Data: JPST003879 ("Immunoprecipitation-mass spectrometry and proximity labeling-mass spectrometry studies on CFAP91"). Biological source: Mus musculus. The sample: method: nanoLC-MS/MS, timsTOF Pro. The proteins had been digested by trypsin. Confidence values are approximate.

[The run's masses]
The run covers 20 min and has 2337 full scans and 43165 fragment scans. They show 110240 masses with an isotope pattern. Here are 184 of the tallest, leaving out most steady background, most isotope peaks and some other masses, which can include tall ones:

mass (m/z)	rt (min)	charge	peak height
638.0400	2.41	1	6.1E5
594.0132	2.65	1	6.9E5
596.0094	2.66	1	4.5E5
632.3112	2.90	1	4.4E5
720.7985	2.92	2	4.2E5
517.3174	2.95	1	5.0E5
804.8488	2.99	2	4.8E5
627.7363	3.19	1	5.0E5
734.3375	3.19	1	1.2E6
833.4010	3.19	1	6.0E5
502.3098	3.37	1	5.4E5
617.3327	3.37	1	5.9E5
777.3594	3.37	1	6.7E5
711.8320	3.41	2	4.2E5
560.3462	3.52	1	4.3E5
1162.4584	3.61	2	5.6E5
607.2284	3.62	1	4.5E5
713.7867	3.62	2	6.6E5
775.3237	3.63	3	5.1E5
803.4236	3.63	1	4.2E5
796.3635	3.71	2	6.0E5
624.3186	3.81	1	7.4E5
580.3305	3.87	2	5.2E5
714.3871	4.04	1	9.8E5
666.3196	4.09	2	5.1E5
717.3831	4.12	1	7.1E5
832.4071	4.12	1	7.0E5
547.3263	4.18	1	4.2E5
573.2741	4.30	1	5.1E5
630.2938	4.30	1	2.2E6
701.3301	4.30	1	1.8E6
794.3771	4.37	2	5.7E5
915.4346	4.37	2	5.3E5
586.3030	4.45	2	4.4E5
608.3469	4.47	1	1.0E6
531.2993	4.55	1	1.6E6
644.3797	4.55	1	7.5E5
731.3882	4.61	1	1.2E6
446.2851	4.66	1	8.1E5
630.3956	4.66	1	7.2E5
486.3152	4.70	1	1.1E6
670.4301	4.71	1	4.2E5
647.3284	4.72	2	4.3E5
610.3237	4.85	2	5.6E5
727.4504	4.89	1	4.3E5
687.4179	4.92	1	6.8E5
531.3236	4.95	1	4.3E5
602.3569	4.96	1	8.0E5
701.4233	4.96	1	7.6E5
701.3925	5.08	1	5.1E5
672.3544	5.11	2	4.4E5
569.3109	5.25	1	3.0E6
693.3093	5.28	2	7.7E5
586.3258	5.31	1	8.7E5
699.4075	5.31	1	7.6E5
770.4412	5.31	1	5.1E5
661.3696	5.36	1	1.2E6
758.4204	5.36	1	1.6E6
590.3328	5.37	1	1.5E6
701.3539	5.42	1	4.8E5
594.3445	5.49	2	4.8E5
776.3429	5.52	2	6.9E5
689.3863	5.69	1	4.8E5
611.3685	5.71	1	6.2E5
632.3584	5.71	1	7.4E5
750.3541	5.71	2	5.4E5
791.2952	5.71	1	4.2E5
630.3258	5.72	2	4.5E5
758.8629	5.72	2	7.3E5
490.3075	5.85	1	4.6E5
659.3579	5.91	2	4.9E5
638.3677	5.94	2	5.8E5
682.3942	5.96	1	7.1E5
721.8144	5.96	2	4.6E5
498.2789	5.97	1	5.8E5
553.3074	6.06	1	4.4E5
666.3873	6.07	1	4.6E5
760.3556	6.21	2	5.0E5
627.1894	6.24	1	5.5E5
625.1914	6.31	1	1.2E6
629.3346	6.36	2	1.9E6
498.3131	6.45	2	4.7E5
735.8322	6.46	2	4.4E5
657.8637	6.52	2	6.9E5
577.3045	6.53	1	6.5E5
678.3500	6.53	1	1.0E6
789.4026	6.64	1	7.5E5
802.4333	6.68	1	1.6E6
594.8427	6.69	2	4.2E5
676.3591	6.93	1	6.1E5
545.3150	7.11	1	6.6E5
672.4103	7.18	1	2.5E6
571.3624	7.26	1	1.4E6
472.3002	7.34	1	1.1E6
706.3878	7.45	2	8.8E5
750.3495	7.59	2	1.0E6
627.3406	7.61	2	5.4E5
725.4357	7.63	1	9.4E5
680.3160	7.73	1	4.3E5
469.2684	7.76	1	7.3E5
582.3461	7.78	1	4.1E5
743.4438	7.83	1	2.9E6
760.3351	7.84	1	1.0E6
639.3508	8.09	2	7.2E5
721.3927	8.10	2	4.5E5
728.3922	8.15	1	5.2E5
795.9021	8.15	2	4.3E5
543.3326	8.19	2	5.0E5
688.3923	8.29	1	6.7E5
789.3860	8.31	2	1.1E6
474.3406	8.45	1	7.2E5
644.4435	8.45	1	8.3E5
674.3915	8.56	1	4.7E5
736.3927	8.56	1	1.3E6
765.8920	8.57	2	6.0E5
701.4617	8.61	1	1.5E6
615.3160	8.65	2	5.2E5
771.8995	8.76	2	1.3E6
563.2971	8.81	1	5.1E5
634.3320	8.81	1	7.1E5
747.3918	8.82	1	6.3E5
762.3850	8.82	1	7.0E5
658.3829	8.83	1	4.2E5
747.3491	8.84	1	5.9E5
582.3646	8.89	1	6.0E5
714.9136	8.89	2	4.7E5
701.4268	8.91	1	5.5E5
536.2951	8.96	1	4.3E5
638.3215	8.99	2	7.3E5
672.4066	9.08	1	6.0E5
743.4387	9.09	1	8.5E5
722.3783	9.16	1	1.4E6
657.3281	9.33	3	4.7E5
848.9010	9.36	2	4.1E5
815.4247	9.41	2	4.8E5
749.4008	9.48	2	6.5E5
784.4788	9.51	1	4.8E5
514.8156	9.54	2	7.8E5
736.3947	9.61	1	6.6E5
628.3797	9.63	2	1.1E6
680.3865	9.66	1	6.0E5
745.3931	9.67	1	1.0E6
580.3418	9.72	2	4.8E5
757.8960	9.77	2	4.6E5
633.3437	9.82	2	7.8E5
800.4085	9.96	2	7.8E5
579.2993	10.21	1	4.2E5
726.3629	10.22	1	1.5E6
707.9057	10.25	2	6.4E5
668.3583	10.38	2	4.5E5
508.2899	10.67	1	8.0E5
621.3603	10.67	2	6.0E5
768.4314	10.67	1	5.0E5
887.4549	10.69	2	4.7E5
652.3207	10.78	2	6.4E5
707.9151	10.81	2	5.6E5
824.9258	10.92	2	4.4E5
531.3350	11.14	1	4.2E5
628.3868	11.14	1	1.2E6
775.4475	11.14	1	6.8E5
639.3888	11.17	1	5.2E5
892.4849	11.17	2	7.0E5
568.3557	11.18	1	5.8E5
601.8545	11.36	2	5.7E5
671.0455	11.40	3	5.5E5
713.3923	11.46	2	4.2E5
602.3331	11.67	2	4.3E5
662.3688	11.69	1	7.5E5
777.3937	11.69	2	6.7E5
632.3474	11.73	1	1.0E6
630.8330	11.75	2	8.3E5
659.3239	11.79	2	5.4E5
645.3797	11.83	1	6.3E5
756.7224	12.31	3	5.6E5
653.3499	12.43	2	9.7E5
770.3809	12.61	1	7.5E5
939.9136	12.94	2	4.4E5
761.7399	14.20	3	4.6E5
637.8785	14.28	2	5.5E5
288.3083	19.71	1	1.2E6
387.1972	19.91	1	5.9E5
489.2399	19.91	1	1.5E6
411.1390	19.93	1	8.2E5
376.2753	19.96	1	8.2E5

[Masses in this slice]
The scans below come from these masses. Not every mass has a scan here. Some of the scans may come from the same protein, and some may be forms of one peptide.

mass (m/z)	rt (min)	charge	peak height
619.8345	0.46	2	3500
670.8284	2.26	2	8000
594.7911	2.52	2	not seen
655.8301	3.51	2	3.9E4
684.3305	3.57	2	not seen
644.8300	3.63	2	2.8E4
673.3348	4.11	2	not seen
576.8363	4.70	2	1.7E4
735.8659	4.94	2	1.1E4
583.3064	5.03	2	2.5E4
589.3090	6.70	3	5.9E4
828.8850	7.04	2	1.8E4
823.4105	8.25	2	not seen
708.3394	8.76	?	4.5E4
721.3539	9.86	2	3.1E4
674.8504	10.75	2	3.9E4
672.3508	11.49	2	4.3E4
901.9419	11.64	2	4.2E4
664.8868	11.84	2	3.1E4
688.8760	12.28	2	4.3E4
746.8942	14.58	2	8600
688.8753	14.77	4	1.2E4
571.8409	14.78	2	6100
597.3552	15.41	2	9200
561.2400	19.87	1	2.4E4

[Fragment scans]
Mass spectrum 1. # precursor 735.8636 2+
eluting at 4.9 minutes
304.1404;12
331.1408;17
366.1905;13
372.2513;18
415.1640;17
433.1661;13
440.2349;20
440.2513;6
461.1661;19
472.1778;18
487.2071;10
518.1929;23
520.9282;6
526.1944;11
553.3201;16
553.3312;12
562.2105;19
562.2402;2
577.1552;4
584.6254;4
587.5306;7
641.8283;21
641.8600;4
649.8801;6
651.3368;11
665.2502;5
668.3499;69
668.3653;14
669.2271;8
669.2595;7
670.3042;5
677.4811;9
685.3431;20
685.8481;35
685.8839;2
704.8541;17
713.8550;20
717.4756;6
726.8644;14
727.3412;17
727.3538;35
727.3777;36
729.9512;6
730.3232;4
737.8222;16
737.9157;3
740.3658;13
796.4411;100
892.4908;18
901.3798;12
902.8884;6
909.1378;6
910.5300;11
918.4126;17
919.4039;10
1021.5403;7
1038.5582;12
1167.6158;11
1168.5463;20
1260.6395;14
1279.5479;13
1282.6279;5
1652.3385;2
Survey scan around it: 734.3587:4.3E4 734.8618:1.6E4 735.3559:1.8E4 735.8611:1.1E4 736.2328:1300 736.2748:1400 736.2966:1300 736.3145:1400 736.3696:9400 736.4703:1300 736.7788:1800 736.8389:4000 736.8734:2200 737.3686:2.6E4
Matched peaks: 440.2349 -> y3, 553.3201 -> y4, 668.3499 -> y5, 796.4411 -> y6, 1038.5582 -> y8, 1167.6158 -> y9, 1282.6279 -> y10, 641.8283 -> y10++, 685.3431 -> y11++, 918.4126 -> b8, 1168.5463 -> b10, 892.4908 -> y7-NH3, 1021.5403 -> y8-NH3, 901.3798 -> b8-NH3, 726.8644 -> parent-H2O++, 727.3538 -> parent-NH3++
What it could be:
1. TSDEEIKDLHQR - confident
Protein: Epoxide hydrolase 1 (Ephx1, Q9D379)

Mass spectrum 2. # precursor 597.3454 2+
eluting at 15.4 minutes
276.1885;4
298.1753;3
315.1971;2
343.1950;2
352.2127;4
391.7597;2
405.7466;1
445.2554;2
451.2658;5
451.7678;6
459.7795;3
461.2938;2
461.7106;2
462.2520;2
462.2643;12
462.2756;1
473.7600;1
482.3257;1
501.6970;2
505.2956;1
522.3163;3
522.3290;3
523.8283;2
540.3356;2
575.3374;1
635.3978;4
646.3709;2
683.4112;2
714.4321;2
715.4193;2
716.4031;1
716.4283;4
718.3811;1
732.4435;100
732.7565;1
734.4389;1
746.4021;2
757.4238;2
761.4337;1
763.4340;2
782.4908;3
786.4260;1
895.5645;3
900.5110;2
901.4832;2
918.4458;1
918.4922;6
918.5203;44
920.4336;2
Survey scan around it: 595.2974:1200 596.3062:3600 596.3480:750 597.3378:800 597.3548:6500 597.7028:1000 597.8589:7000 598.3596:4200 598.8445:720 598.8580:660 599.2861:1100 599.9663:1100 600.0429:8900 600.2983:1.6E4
Matched peaks: 462.2520 -> y4, 918.5203 -> y9, 461.2938 -> b4, 732.4435 -> b7, 343.1950 -> y3-H2O, 900.5110 -> y9-H2O, 901.4832 -> y9-NH3, 714.4321 -> b7-H2O, 715.4193 -> b7-NH3
What it could be:
1. FKGKATVTVDK - unlikely
2. FKWPLLFSR - unlikely
The evidence is split between these peptides.
Protein: IgG1 heavy chain VDJ region (X5J5Q9), if the peptide is right

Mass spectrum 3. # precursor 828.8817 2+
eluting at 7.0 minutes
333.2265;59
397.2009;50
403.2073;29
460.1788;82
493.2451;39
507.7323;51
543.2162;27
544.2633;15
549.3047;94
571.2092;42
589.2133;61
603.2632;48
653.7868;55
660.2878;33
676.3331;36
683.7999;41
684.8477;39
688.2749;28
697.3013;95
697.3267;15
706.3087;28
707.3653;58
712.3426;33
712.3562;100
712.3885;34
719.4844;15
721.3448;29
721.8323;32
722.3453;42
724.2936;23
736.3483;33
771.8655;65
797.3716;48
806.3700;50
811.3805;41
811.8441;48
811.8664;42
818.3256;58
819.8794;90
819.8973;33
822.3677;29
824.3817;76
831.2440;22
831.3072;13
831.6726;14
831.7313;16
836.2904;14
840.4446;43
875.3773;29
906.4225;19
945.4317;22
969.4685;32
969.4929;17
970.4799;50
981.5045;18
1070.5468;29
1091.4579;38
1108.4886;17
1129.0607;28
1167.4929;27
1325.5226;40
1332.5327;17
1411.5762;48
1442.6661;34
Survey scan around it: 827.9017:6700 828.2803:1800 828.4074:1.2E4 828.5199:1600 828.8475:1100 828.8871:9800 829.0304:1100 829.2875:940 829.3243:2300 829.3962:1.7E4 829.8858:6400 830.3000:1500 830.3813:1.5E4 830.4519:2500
Matched peaks: 712.3562 -> y6, 840.4446 -> y7, 969.4929 -> y8, 721.3448 -> y12++, 771.8655 -> y13++, 460.1788 -> b4, 589.2133 -> b5, 688.2749 -> b6, 945.4317 -> b8, 1108.4886 -> b9, 1411.5762 -> b12, 706.3087 -> b12++, 712.3426 -> y12-H2O++, 571.2092 -> b5-H2O, 1091.4579 -> b9-NH3, 653.7868 -> b11-H2O++, 697.3013 -> b12-H2O++, 660.2878 -> a6, 819.8794 -> parent-H2O++
What it could be:
1. [+57.0215]-GTEDEVEKYSESVK - likely
Protein: Tropomyosin beta chain (Tpm2, P58774), if the peptide is right

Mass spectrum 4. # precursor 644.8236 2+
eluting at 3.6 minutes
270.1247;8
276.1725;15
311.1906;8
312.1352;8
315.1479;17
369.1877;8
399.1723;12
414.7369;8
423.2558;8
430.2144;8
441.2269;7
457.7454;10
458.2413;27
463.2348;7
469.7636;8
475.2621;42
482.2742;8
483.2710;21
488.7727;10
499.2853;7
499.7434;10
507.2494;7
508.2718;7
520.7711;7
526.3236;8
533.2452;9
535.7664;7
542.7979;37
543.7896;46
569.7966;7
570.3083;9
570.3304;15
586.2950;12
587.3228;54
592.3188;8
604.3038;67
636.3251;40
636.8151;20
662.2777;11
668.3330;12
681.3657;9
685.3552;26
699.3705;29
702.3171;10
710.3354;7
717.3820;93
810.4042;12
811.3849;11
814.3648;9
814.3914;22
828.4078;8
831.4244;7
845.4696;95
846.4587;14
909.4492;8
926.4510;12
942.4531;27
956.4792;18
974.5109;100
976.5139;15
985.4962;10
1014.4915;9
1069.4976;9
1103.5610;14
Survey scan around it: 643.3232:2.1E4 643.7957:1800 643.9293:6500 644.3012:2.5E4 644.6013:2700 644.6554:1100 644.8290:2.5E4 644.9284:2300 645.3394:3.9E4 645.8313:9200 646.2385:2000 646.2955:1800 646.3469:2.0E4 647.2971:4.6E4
Matched peaks: 604.3038 -> y5, 717.3820 -> y6, 845.4696 -> y7, 974.5109 -> y8, 685.3552 -> b6, 814.3914 -> b7, 942.4531 -> b8, 507.2494 -> b9++, 699.3705 -> y6-H2O, 668.3330 -> b6-NH3, 499.2853 -> internal QEKL
What it could be:
1. DAQEKLEQAEK - confident
Protein: Tropomyosin beta chain (Tpm2, P58774)

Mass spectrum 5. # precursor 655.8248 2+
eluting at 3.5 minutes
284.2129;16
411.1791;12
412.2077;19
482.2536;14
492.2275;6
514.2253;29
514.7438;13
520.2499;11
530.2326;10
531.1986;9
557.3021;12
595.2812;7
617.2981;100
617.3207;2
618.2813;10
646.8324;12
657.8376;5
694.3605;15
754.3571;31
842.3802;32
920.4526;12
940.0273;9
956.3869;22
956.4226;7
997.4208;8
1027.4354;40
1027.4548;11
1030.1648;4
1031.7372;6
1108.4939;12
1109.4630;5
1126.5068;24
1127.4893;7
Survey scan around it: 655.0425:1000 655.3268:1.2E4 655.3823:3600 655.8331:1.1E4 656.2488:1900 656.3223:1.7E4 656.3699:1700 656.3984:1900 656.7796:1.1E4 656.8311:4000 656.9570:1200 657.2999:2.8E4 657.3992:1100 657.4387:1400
Matched peaks: 520.2499 -> y4, 617.2981 -> y5, 754.3571 -> y6, 956.4226 -> y8, 1027.4354 -> y9, 514.2253 -> y9++, 1126.5068 -> y10, 557.3021 -> b6, 694.3605 -> b7, 920.4526 -> b9, 1108.4939 -> y10-H2O, 646.8324 -> parent-H2O++
What it could be:
1. ALVADSHPESER - confident
Protein: Spectrin beta chain, non-erythrocytic 1 (Sptbn1, Q62261)

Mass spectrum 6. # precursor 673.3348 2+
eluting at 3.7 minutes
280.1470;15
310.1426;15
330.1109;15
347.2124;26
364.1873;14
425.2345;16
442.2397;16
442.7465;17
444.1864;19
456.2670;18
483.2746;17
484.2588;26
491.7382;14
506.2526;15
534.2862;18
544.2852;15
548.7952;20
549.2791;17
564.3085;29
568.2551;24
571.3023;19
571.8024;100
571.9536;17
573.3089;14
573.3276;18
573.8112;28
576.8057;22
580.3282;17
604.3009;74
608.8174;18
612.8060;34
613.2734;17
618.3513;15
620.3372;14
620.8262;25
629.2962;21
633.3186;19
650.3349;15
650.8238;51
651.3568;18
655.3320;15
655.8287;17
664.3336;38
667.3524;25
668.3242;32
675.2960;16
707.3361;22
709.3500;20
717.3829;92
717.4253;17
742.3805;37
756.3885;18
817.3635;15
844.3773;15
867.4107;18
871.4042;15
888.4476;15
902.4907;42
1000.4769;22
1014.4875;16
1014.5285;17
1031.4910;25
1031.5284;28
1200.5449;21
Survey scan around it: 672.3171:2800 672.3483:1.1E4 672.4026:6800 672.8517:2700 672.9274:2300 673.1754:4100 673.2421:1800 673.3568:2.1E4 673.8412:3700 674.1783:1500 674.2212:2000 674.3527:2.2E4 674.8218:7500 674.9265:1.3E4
Against scan 4, this peptide measures about 57.02 Da heavier. Shared peaks include that scan's y5 and y6. Shifted by that mass: that scan's b6 to 742.3805, b7 to 871.4042, y7 to 902.4907, y8 to 1031.5284.
Matched peaks: 604.3009 -> y5, 717.3829 -> y6, 902.4907 -> y7, 1031.5284 -> y8, 629.2962 -> b5, 742.3805 -> b6, 871.4042 -> b7, 442.7465 -> y7-H2O++, 1014.5285 -> y8-NH3, 571.3023 -> y9-H2O++, 571.8024 -> y9-NH3++, 491.7382 -> b8-NH3++, 664.3336 -> parent-H2O++
What it could be:
1. DAQEK[+57.0215]LEQAEK - possible
Protein: Tropomyosin beta chain (Tpm2, P58774), if the peptide is right

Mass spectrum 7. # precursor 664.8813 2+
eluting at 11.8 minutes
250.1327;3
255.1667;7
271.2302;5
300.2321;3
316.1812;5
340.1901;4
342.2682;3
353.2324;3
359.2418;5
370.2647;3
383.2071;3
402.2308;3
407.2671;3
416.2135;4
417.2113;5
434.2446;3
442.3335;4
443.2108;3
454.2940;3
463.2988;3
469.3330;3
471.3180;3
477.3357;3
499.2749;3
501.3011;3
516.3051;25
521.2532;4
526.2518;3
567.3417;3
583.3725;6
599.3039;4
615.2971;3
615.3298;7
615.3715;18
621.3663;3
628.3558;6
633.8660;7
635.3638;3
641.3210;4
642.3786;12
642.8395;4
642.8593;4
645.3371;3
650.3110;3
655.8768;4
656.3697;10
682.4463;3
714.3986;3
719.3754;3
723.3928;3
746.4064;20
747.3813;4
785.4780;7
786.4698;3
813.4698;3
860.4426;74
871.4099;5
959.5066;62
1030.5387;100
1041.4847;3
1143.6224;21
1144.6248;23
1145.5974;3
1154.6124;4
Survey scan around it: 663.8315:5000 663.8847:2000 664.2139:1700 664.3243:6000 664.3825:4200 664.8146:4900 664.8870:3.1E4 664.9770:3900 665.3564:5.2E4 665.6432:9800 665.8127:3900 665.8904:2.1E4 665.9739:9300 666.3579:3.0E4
Matched peaks: 615.3715 -> y5, 746.4064 -> y6, 860.4426 -> y7, 959.5066 -> y8, 1030.5387 -> y9, 1143.6224 -> y10, 714.3986 -> b6, 813.4698 -> b7, 499.2749 -> y4-NH3, 655.8768 -> parent-H2O++, 656.3697 -> parent-NH3++, 1144.6248 -> y10 13C
What it could be:
1. [+57.0215]-KLAVNMVPFPR - likely
2. K[+57.0215]LAVNMVPFPR - unlikely
The peaks do not settle the modification site.
Protein: Tubulin beta-4B chain (Tubb4b, P68372) (or a close relative)

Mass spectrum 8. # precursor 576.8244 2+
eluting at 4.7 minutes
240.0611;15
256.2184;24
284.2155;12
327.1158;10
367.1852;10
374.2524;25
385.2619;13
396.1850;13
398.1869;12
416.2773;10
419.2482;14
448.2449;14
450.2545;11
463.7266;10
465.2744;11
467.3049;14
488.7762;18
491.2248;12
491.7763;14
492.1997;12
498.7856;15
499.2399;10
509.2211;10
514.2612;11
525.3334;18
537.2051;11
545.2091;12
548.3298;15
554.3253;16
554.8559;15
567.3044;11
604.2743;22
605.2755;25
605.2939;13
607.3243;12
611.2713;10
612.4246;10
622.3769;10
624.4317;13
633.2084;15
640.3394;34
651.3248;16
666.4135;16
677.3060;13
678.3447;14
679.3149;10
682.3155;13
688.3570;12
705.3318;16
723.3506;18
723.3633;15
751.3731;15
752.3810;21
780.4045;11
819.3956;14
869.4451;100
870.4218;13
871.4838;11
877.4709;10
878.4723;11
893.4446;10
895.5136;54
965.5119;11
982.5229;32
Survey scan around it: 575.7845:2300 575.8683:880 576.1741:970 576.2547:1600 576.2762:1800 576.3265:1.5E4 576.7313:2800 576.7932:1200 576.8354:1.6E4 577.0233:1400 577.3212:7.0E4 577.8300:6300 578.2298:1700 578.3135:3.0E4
Matched peaks: 640.3394 -> y5, 869.4451 -> y7, 982.5229 -> y8, 893.4446 -> b7, 751.3731 -> y6-NH3
What it could be:
1. [+57.0215]-LLTQHENIK - probable
Protein: Spectrin beta chain, non-erythrocytic 1 (Sptbn1, Q62261)

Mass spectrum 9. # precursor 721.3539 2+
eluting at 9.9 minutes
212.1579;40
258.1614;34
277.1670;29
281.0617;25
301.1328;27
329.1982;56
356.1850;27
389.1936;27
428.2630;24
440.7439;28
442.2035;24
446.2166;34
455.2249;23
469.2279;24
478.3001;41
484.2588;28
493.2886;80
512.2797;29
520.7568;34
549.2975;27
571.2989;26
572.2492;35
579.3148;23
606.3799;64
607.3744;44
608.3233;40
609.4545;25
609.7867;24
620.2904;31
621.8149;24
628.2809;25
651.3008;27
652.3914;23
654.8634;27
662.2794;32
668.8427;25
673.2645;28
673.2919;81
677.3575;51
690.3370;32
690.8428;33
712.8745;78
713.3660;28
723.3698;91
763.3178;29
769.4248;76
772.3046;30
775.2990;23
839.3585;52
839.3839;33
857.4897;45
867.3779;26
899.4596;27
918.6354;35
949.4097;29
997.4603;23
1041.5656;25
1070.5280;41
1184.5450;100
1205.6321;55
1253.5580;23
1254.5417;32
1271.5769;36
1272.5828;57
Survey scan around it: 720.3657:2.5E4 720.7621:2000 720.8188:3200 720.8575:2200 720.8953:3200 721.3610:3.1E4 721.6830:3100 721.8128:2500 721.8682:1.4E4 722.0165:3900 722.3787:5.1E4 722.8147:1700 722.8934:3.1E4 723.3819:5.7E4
Matched peaks: 769.4248 -> y6, 1184.5450 -> y10, 1271.5769 -> y11, 673.2919 -> b6, 949.4097 -> b8, 1253.5580 -> y11-H2O, 1254.5417 -> y11-NH3
What it could be:
1. [+57.0215]-LSDGNEYLFQAK - possible
Protein: Spectrin beta chain, non-erythrocytic 1 (Sptbn1, Q62261), if the peptide is right

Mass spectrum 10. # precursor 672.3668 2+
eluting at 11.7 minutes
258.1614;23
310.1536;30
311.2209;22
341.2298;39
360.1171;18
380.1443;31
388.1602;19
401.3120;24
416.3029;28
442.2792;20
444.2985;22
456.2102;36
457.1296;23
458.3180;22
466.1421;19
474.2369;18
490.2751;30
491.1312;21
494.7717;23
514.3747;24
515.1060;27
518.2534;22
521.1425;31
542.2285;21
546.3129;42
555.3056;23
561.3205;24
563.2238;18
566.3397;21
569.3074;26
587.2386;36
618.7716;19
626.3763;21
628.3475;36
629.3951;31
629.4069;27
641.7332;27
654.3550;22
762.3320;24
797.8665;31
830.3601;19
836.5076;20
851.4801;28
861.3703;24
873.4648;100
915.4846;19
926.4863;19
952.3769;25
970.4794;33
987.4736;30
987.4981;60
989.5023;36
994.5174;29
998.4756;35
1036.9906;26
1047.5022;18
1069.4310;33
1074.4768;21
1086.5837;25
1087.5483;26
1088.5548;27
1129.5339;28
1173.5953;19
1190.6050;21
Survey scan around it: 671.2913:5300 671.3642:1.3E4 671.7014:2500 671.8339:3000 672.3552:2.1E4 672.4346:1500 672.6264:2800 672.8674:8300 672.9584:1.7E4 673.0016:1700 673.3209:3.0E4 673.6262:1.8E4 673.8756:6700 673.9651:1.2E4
Matched peaks: 514.3747 -> y4, 629.3951 -> y5, 873.4648 -> y7, 987.4981 -> y8, 1086.5837 -> y9, 1173.5953 -> y10, 830.3601 -> b8, 970.4794 -> y8-NH3
What it could be:
1. AVSVNDEDLLLR - confident
Protein: Fibronectin type 3 and ankyrin repeat domains 1 protein (Fank1, Q9DAM9)

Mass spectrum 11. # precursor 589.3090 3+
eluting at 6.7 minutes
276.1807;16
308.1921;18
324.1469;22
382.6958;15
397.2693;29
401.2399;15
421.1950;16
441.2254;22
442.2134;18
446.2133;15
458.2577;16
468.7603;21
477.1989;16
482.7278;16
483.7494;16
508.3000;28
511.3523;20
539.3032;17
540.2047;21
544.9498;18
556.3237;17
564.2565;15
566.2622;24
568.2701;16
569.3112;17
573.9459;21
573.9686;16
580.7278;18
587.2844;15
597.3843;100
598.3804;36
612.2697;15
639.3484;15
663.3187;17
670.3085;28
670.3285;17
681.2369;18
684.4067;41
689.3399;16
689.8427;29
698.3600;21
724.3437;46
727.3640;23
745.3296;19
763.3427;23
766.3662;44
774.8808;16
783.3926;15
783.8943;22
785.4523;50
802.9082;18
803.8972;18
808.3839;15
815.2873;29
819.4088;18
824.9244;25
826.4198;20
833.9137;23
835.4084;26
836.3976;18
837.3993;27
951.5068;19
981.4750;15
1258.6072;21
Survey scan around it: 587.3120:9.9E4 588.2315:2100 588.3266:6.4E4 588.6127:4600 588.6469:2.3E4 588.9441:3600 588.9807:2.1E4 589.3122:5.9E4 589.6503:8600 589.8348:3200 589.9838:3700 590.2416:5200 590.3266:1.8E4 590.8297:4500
Matched peaks: 684.4067 -> y6, 785.4523 -> y7, 1258.6072 -> y11, 698.3600 -> y12++, 783.3926 -> y14++, 833.9137 -> y15++, 766.3662 -> b7, 981.4750 -> b9, 689.3399 -> y12-H2O++, 689.8427 -> y12-NH3++, 774.8808 -> y14-NH3++, 824.9244 -> y15-H2O++, 835.4084 -> b8-H2O, 482.7278 -> b9-NH3++, 401.2399 -> internal SSLL, 783.8943 -> y14++ 13C
What it could be:
1. VTLGHEESQTSSLLHK - probable
Protein: Protein chibby homolog 2 (Cby2, Q32MG2)

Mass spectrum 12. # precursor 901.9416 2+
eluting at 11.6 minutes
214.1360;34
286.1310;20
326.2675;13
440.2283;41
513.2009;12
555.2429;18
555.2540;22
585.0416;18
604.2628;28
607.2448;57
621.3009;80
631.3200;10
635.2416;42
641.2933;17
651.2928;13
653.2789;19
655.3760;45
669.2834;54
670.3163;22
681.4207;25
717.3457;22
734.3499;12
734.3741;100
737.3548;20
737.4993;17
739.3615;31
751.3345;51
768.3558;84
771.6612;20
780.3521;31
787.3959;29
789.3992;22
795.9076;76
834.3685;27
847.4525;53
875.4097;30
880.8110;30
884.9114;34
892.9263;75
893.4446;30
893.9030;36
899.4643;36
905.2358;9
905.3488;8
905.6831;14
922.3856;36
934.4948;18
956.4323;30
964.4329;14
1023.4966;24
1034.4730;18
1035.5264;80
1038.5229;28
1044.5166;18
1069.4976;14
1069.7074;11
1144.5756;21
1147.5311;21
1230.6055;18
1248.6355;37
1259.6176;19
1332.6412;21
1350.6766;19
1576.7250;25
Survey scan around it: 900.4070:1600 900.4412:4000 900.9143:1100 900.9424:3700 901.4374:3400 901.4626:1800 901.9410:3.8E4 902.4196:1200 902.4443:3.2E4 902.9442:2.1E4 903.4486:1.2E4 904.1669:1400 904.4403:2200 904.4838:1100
Matched peaks: no assignments
What it could be: no peptide assigned

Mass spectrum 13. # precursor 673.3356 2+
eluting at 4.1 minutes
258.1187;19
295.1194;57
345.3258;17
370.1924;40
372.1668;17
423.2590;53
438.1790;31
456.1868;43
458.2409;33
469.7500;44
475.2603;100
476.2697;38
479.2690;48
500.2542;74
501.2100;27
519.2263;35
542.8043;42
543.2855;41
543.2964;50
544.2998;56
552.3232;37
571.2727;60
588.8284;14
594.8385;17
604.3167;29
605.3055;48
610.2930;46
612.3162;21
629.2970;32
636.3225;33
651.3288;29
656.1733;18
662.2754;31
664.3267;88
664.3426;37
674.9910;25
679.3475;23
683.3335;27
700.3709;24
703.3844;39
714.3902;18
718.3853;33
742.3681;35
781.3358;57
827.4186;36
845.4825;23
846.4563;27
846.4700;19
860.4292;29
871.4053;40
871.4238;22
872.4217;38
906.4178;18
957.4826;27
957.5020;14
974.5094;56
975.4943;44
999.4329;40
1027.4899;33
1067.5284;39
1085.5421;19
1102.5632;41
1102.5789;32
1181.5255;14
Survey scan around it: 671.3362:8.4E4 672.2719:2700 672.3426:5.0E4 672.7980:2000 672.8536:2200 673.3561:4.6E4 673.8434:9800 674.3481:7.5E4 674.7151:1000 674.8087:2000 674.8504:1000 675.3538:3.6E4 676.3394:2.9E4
Matched peaks: 475.2603 -> y4, 845.4825 -> y7, 974.5094 -> y8, 1102.5789 -> y9, 629.2970 -> b5, 742.3681 -> b6, 871.4238 -> b7, 500.2542 -> b8++, 700.3709 -> y6-NH3, 957.4826 -> y8-NH3, 1085.5421 -> y9-NH3, 543.2855 -> y9-NH3++, 1181.5255 -> b10-H2O, 664.3267 -> parent-H2O++
What it could be:
1. D[+57.0215]AQEKLEQAEK - unlikely
2. [+57.0215]-DAQEKLEQAEK - unlikely
The peaks do not settle the modification site.
Protein: Tropomyosin beta chain (Tpm2, P58774), if the peptide is right

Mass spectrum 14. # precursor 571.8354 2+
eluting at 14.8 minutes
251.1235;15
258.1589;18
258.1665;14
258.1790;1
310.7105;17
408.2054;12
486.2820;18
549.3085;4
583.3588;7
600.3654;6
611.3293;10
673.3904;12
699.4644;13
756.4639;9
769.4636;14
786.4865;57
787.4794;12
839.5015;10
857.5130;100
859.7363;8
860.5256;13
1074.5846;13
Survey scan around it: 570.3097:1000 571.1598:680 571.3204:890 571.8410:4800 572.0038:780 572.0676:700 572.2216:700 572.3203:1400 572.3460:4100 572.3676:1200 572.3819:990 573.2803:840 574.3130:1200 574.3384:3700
Matched peaks: 673.3904 -> y6, 786.4865 -> y7, 857.5130 -> y8, 583.3588 -> b5, 769.4636 -> y7-NH3, 839.5015 -> y8-H2O, 258.1589 -> a2
What it could be:
1. REAIIGEARK - probable
Protein: XLR/SYCP3/FAM9 domain-containing protein (Xlr4c, Q8C1K9)

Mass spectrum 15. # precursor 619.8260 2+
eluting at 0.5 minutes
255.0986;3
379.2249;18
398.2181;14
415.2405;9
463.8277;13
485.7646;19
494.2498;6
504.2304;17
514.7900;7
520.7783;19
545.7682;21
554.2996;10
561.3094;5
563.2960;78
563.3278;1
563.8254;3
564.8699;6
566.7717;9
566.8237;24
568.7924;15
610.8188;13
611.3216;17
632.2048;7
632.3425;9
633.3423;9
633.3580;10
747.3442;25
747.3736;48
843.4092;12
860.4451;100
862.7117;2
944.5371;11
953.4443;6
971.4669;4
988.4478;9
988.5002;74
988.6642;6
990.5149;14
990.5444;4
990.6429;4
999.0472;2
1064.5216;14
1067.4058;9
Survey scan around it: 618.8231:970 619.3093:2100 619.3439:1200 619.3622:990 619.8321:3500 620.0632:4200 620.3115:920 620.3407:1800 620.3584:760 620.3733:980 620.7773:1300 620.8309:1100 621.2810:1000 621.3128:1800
Matched peaks: 561.3094 -> y4, 632.3425 -> y5, 747.3736 -> y6, 860.4451 -> y7, 988.5002 -> y8, 563.2960 -> y9++, 1064.5216 -> b9, 415.2405 -> y3-NH3, 843.4092 -> y7-NH3, 971.4669 -> y8-NH3, 485.7646 -> y8-H2O++, 610.8188 -> parent-H2O++, 611.3216 -> parent-NH3++
What it could be:
1. LHQLDAEKER - confident
Protein: Tripeptidyl-peptidase 2 (Tpp2, Q64514)

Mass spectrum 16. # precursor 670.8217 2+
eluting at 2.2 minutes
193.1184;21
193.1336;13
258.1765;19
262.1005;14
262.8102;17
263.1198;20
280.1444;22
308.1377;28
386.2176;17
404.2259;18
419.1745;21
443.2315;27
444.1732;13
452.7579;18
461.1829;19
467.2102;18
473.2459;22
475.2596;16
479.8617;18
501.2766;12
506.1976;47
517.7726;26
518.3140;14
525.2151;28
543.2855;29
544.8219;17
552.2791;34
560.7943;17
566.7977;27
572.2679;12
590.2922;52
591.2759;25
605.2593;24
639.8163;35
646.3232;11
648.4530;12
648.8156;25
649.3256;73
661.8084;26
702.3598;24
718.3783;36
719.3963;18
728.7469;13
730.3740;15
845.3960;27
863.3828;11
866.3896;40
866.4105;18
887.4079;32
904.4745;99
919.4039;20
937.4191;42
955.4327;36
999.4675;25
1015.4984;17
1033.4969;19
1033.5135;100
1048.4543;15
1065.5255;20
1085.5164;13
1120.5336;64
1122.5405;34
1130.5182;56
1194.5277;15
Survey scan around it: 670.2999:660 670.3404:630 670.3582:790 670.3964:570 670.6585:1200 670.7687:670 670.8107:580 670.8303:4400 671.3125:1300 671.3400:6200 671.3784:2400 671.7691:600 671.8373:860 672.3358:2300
Matched peaks: 475.2596 -> y4, 718.3783 -> y6, 904.4745 -> y8, 1033.5135 -> y9, 1120.5336 -> y10, 866.3896 -> b7, 937.4191 -> b8, 1194.5277 -> b10, 572.2679 -> y5-H2O, 1015.4984 -> y9-H2O, 506.1976 -> b4-H2O, 605.2593 -> b5-H2O, 919.4039 -> b8-H2O, 1048.4543 -> b9-NH3, 661.8084 -> parent-H2O++, 444.1732 -> internal DAQE
What it could be:
1. [+57.0215]-YSESVKDAQEK - probable
Protein: Tropomyosin beta chain (Tpm2, P58774)

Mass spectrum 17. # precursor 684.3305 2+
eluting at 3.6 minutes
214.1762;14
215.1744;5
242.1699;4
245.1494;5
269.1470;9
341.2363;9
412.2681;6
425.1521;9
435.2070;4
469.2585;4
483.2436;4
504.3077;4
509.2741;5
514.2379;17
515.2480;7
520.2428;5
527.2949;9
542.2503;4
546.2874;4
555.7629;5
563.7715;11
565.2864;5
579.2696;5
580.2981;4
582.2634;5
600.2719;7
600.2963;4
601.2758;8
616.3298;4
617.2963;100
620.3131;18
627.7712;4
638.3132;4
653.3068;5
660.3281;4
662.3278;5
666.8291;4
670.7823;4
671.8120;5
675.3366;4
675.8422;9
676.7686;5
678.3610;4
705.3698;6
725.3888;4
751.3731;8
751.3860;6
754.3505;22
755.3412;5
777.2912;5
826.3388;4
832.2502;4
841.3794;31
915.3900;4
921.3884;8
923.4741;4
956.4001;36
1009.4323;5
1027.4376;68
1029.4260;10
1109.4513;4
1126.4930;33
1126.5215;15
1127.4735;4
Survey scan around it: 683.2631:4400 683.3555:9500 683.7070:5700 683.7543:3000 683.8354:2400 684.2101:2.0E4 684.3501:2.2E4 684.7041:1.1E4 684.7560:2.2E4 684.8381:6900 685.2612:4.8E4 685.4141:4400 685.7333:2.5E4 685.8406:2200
Against scan 5, the neutral mass is about 57.01 Da heavier. Shared peaks include that scan's y4, y5, y6, y9 and y10. Shifted by that mass: that scan's b7 to 751.3731.
Matched peaks: 520.2428 -> y4, 617.2963 -> y5, 754.3505 -> y6, 841.3794 -> y7, 956.4001 -> y8, 1027.4376 -> y9, 1126.5215 -> y10, 620.3131 -> y11++, 751.3731 -> b7, 600.2719 -> y5-NH3, 1009.4323 -> y9-H2O, 509.2741 -> b5-H2O, 675.3366 -> parent-H2O++
What it could be:
1. [+57.0215]-ALVADSHPESER - likely
Protein: Spectrin beta chain, non-erythrocytic 1 (Sptbn1, Q62261), if the peptide is right

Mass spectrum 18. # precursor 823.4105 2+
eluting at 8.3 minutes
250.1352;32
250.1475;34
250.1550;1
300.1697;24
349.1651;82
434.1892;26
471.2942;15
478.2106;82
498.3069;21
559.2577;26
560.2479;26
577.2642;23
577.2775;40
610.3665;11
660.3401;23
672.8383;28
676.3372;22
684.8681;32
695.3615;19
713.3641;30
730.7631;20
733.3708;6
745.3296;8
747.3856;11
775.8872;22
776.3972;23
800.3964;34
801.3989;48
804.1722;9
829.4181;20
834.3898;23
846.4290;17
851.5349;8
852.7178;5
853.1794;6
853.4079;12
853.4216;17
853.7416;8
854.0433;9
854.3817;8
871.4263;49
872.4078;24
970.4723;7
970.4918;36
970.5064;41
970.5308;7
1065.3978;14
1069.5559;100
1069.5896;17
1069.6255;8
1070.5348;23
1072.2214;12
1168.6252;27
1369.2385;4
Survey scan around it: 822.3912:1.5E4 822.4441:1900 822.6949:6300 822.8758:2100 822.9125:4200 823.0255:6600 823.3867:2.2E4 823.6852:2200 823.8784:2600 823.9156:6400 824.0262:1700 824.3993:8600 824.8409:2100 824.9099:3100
Matched peaks: 713.3641 -> y6, 800.3964 -> y7, 871.4263 -> y8, 970.4918 -> y9, 1069.5559 -> y10, 1168.6252 -> y11, 684.8681 -> y13++, 577.2642 -> b5, 676.3372 -> b6, 846.4290 -> b8, 853.4216 -> y8-H2O, 559.2577 -> b5-H2O
What it could be:
1. [+57.0215]-GYAEVVVASENSVHK - unlikely
2. GYAE[+57.0215]VVVASENSVHK - unlikely
The peaks do not settle the modification site.
Protein: Cleavage and polyadenylation specificity factor subunit 7 (Cpsf7, Q8BTV2), if the peptide is right

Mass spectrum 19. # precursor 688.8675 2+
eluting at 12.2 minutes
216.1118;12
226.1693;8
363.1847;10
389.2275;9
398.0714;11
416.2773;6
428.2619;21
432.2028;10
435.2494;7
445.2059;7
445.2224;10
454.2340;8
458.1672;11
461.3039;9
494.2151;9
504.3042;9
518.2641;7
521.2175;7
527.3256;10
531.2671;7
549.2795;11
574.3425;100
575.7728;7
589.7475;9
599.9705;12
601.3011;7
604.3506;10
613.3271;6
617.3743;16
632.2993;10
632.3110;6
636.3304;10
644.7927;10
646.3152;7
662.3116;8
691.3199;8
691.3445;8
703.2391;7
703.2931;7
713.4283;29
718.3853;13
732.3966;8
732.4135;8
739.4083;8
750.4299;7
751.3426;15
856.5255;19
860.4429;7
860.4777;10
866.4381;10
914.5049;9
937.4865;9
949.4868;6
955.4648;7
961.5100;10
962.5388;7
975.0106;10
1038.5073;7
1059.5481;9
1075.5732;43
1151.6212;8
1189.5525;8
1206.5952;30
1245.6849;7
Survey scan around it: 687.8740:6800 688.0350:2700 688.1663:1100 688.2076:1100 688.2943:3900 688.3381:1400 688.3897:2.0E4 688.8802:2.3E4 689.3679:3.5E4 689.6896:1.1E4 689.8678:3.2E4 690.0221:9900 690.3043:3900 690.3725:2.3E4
Matched peaks: 527.3256 -> y5, 713.4283 -> y7, 860.4777 -> y8, 1075.5732 -> y10, 1206.5952 -> y11, 751.3426 -> b6, 949.4868 -> b8
What it could be:
1. [+57.0215]-IMNTFSVVPSPK - likely
2. IM[+57.0215]NTFSVVPSPK - unlikely
The peaks do not settle the modification site.
Protein: Tubulin beta-4B chain (Tubb4b, P68372) (or a close relative), if the peptide is right

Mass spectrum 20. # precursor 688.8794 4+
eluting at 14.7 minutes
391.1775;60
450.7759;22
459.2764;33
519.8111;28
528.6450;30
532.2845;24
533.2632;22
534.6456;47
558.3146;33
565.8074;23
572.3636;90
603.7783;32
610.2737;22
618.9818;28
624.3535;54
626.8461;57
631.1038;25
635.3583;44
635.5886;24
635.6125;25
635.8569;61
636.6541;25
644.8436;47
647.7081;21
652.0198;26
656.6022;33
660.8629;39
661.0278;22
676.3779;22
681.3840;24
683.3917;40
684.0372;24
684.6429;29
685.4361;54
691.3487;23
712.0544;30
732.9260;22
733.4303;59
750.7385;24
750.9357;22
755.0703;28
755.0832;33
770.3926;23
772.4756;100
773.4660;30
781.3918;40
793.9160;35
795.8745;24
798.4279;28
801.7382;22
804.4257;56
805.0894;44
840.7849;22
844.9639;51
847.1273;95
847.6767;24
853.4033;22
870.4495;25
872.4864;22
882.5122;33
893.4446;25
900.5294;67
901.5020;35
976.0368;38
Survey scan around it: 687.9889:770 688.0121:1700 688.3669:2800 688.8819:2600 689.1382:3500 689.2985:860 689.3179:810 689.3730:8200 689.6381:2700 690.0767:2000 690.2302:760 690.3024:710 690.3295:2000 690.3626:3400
Matched peaks: 459.2764 -> y4, 685.4361 -> y6, 772.4756 -> y7, 900.5294 -> y8, 626.8461 -> y11++, 683.3917 -> y12++, 732.9260 -> y13++, 844.9639 -> y15++, 901.5020 -> y16++, 712.0544 -> y19+++, 755.0703 -> y20+++, 804.4257 -> b7, 644.8436 -> b11++, 882.5122 -> y8-H2O
What it could be:
1. ITKFENAFLSHVISQHQSLLGNIR - confident
Protein: ATP synthase F(1) complex subunit alpha, mitochondrial (Atp5f1a, Q03265)

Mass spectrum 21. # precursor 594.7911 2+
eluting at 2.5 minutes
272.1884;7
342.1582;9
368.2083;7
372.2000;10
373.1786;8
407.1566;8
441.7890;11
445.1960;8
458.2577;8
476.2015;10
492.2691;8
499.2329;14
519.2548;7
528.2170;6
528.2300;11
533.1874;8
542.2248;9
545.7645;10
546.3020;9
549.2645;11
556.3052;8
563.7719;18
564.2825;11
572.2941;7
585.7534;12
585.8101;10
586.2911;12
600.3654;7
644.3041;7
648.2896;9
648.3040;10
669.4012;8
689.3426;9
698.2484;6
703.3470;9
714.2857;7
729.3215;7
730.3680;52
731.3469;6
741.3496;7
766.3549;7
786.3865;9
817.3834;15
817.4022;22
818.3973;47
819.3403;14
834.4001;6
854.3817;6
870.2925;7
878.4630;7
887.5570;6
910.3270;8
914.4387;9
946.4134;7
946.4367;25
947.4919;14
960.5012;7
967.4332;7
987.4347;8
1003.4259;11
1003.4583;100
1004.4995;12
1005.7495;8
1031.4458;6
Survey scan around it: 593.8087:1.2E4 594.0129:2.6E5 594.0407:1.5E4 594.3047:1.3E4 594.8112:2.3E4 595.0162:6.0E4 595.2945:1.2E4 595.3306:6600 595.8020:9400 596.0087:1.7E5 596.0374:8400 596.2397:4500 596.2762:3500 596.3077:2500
Matched peaks: 458.2577 -> y3, 730.3680 -> y6, 817.4022 -> y7, 946.4367 -> y8, 1003.4583 -> y9, 644.3041 -> b6, 731.3469 -> b7, 499.2329 -> b9-NH3++, 586.2911 -> parent-NH3++
What it could be:
1. [+57.0215]-KGESGQSWPR - possible
2. K[+57.0215]GESGQSWPR - unlikely
The peaks do not settle the modification site.
Protein: Prostaglandin E synthase 3 (Ptges3, Q9R0Q7)

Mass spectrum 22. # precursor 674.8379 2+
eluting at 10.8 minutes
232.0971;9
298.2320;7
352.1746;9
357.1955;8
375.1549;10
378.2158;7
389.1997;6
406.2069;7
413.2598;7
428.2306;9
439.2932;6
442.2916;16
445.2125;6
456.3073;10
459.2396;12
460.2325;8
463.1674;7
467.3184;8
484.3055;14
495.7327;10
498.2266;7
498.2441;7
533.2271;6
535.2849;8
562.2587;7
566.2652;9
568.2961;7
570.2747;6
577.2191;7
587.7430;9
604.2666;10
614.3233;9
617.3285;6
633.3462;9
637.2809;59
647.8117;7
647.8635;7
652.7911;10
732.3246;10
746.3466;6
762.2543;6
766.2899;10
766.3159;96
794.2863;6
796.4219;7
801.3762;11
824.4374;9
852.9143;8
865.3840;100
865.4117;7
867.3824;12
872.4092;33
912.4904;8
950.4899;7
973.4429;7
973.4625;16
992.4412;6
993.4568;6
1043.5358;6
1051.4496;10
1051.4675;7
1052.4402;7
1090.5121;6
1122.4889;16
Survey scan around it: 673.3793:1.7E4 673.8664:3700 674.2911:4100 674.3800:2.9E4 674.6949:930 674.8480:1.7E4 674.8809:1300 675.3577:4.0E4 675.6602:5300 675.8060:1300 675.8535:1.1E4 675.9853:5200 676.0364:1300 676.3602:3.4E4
Matched peaks: 637.2809 -> y6, 766.3159 -> y7, 865.3840 -> y8, 1051.4675 -> y9, 1122.4889 -> y10, 375.1549 -> y7-NH3++, 357.1955 -> internal AWV
What it could be:
1. LLAWVESSGC[+57.0215]AR - probable
Protein: Proteasome assembly chaperone 2 (Psmg2, Q9EST4)

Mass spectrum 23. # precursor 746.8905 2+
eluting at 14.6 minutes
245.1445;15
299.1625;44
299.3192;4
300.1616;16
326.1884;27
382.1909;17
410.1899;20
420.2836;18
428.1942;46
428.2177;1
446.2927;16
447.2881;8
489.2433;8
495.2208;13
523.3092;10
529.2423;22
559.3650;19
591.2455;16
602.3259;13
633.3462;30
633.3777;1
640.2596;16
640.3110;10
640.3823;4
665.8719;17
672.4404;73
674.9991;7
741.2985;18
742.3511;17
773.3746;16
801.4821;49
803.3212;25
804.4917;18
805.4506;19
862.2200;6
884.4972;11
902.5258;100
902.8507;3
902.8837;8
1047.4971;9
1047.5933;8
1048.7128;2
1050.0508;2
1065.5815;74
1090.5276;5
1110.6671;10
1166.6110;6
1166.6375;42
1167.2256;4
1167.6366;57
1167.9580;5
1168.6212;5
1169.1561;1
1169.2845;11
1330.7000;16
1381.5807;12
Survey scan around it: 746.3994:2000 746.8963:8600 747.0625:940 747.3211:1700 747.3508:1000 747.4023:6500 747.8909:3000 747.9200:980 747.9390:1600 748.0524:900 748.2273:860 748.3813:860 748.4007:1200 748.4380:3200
Matched peaks: 559.3650 -> y5, 672.4404 -> y6, 801.4821 -> y7, 902.5258 -> y8, 1065.5815 -> y9, 1166.6375 -> y10, 591.2455 -> b4, 1047.4971 -> b8, 1047.5933 -> y9-H2O, 803.3212 -> b6-H2O, 1167.6366 -> y10 13C
What it could be:
1. YYTYTELLAISR - confident
Protein: RIKEN cDNA 2410002F23 gene (2410002F23Rik, Q3TE80)

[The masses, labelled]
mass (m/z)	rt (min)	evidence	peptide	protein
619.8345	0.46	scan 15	LHQLDAEKER	Tpp2
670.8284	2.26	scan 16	[+57.0215]-YSESVKDAQEK	Tpm2
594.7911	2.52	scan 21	[+57.0215]-KGESGQSWPR (site uncertain)	Ptges3
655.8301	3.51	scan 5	ALVADSHPESER	Sptbn1
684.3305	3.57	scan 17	[+57.0215]-ALVADSHPESER (uncertain)	Sptbn1, if the peptide is right
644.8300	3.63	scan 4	DAQEKLEQAEK	Tpm2
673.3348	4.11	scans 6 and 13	DAQEK[+57.0215]LEQAEK (uncertain)	Tpm2, if the peptide is right
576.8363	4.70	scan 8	[+57.0215]-LLTQHENIK	Sptbn1
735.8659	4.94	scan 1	TSDEEIKDLHQR	Ephx1
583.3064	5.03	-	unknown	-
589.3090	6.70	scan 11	VTLGHEESQTSSLLHK	Cby2
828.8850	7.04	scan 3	[+57.0215]-GTEDEVEKYSESVK (uncertain)	Tpm2, if the peptide is right
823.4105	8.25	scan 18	[+57.0215]-GYAEVVVASENSVHK (only a guess)	Cpsf7, if the peptide is right
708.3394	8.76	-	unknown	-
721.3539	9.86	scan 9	[+57.0215]-LSDGNEYLFQAK (only a guess)	Sptbn1, if the peptide is right
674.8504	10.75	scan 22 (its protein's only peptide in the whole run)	LLAWVESSGC[+57.0215]AR	Psmg2 (rests on one peptide)
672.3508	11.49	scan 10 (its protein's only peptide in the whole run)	AVSVNDEDLLLR	Fank1 (rests on one peptide)
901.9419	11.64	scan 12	unknown	-
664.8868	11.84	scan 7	[+57.0215]-KLAVNMVPFPR (site uncertain)	Tubb4b (or a close relative)
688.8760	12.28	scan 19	[+57.0215]-IMNTFSVVPSPK (uncertain)	Tubb4b (or a close relative), if the peptide is right
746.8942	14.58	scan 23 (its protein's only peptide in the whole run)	YYTYTELLAISR	RIKEN cDNA 2410002F23 gene (Q3TE80) (rests on one peptide)
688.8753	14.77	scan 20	ITKFENAFLSHVISQHQSLLGNIR	Atp5f1a
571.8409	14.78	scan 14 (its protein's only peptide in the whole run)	REAIIGEARK	Xlr4c (rests on one peptide)
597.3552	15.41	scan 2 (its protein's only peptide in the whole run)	FKGKATVTVDK (only a guess)	IgG1 heavy chain VDJ region (X5J5Q9), if the peptide is right (rests on one peptide)
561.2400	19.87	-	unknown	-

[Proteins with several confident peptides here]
- Scans 4 and 16: 2 peptides of Tropomyosin beta chain (Tpm2, P58774). These scans cover residues 60-76 of its 284 residues. Scans 3, 6 and 13 may belong here too.
- Scans 5 and 8: 2 peptides of Spectrin beta chain, non-erythrocytic 1 (Sptbn1, Q62261). These scans cover residues 1100-1108 and 1657-1668 of its 2363 residues. Scans 9 and 17 may belong here too.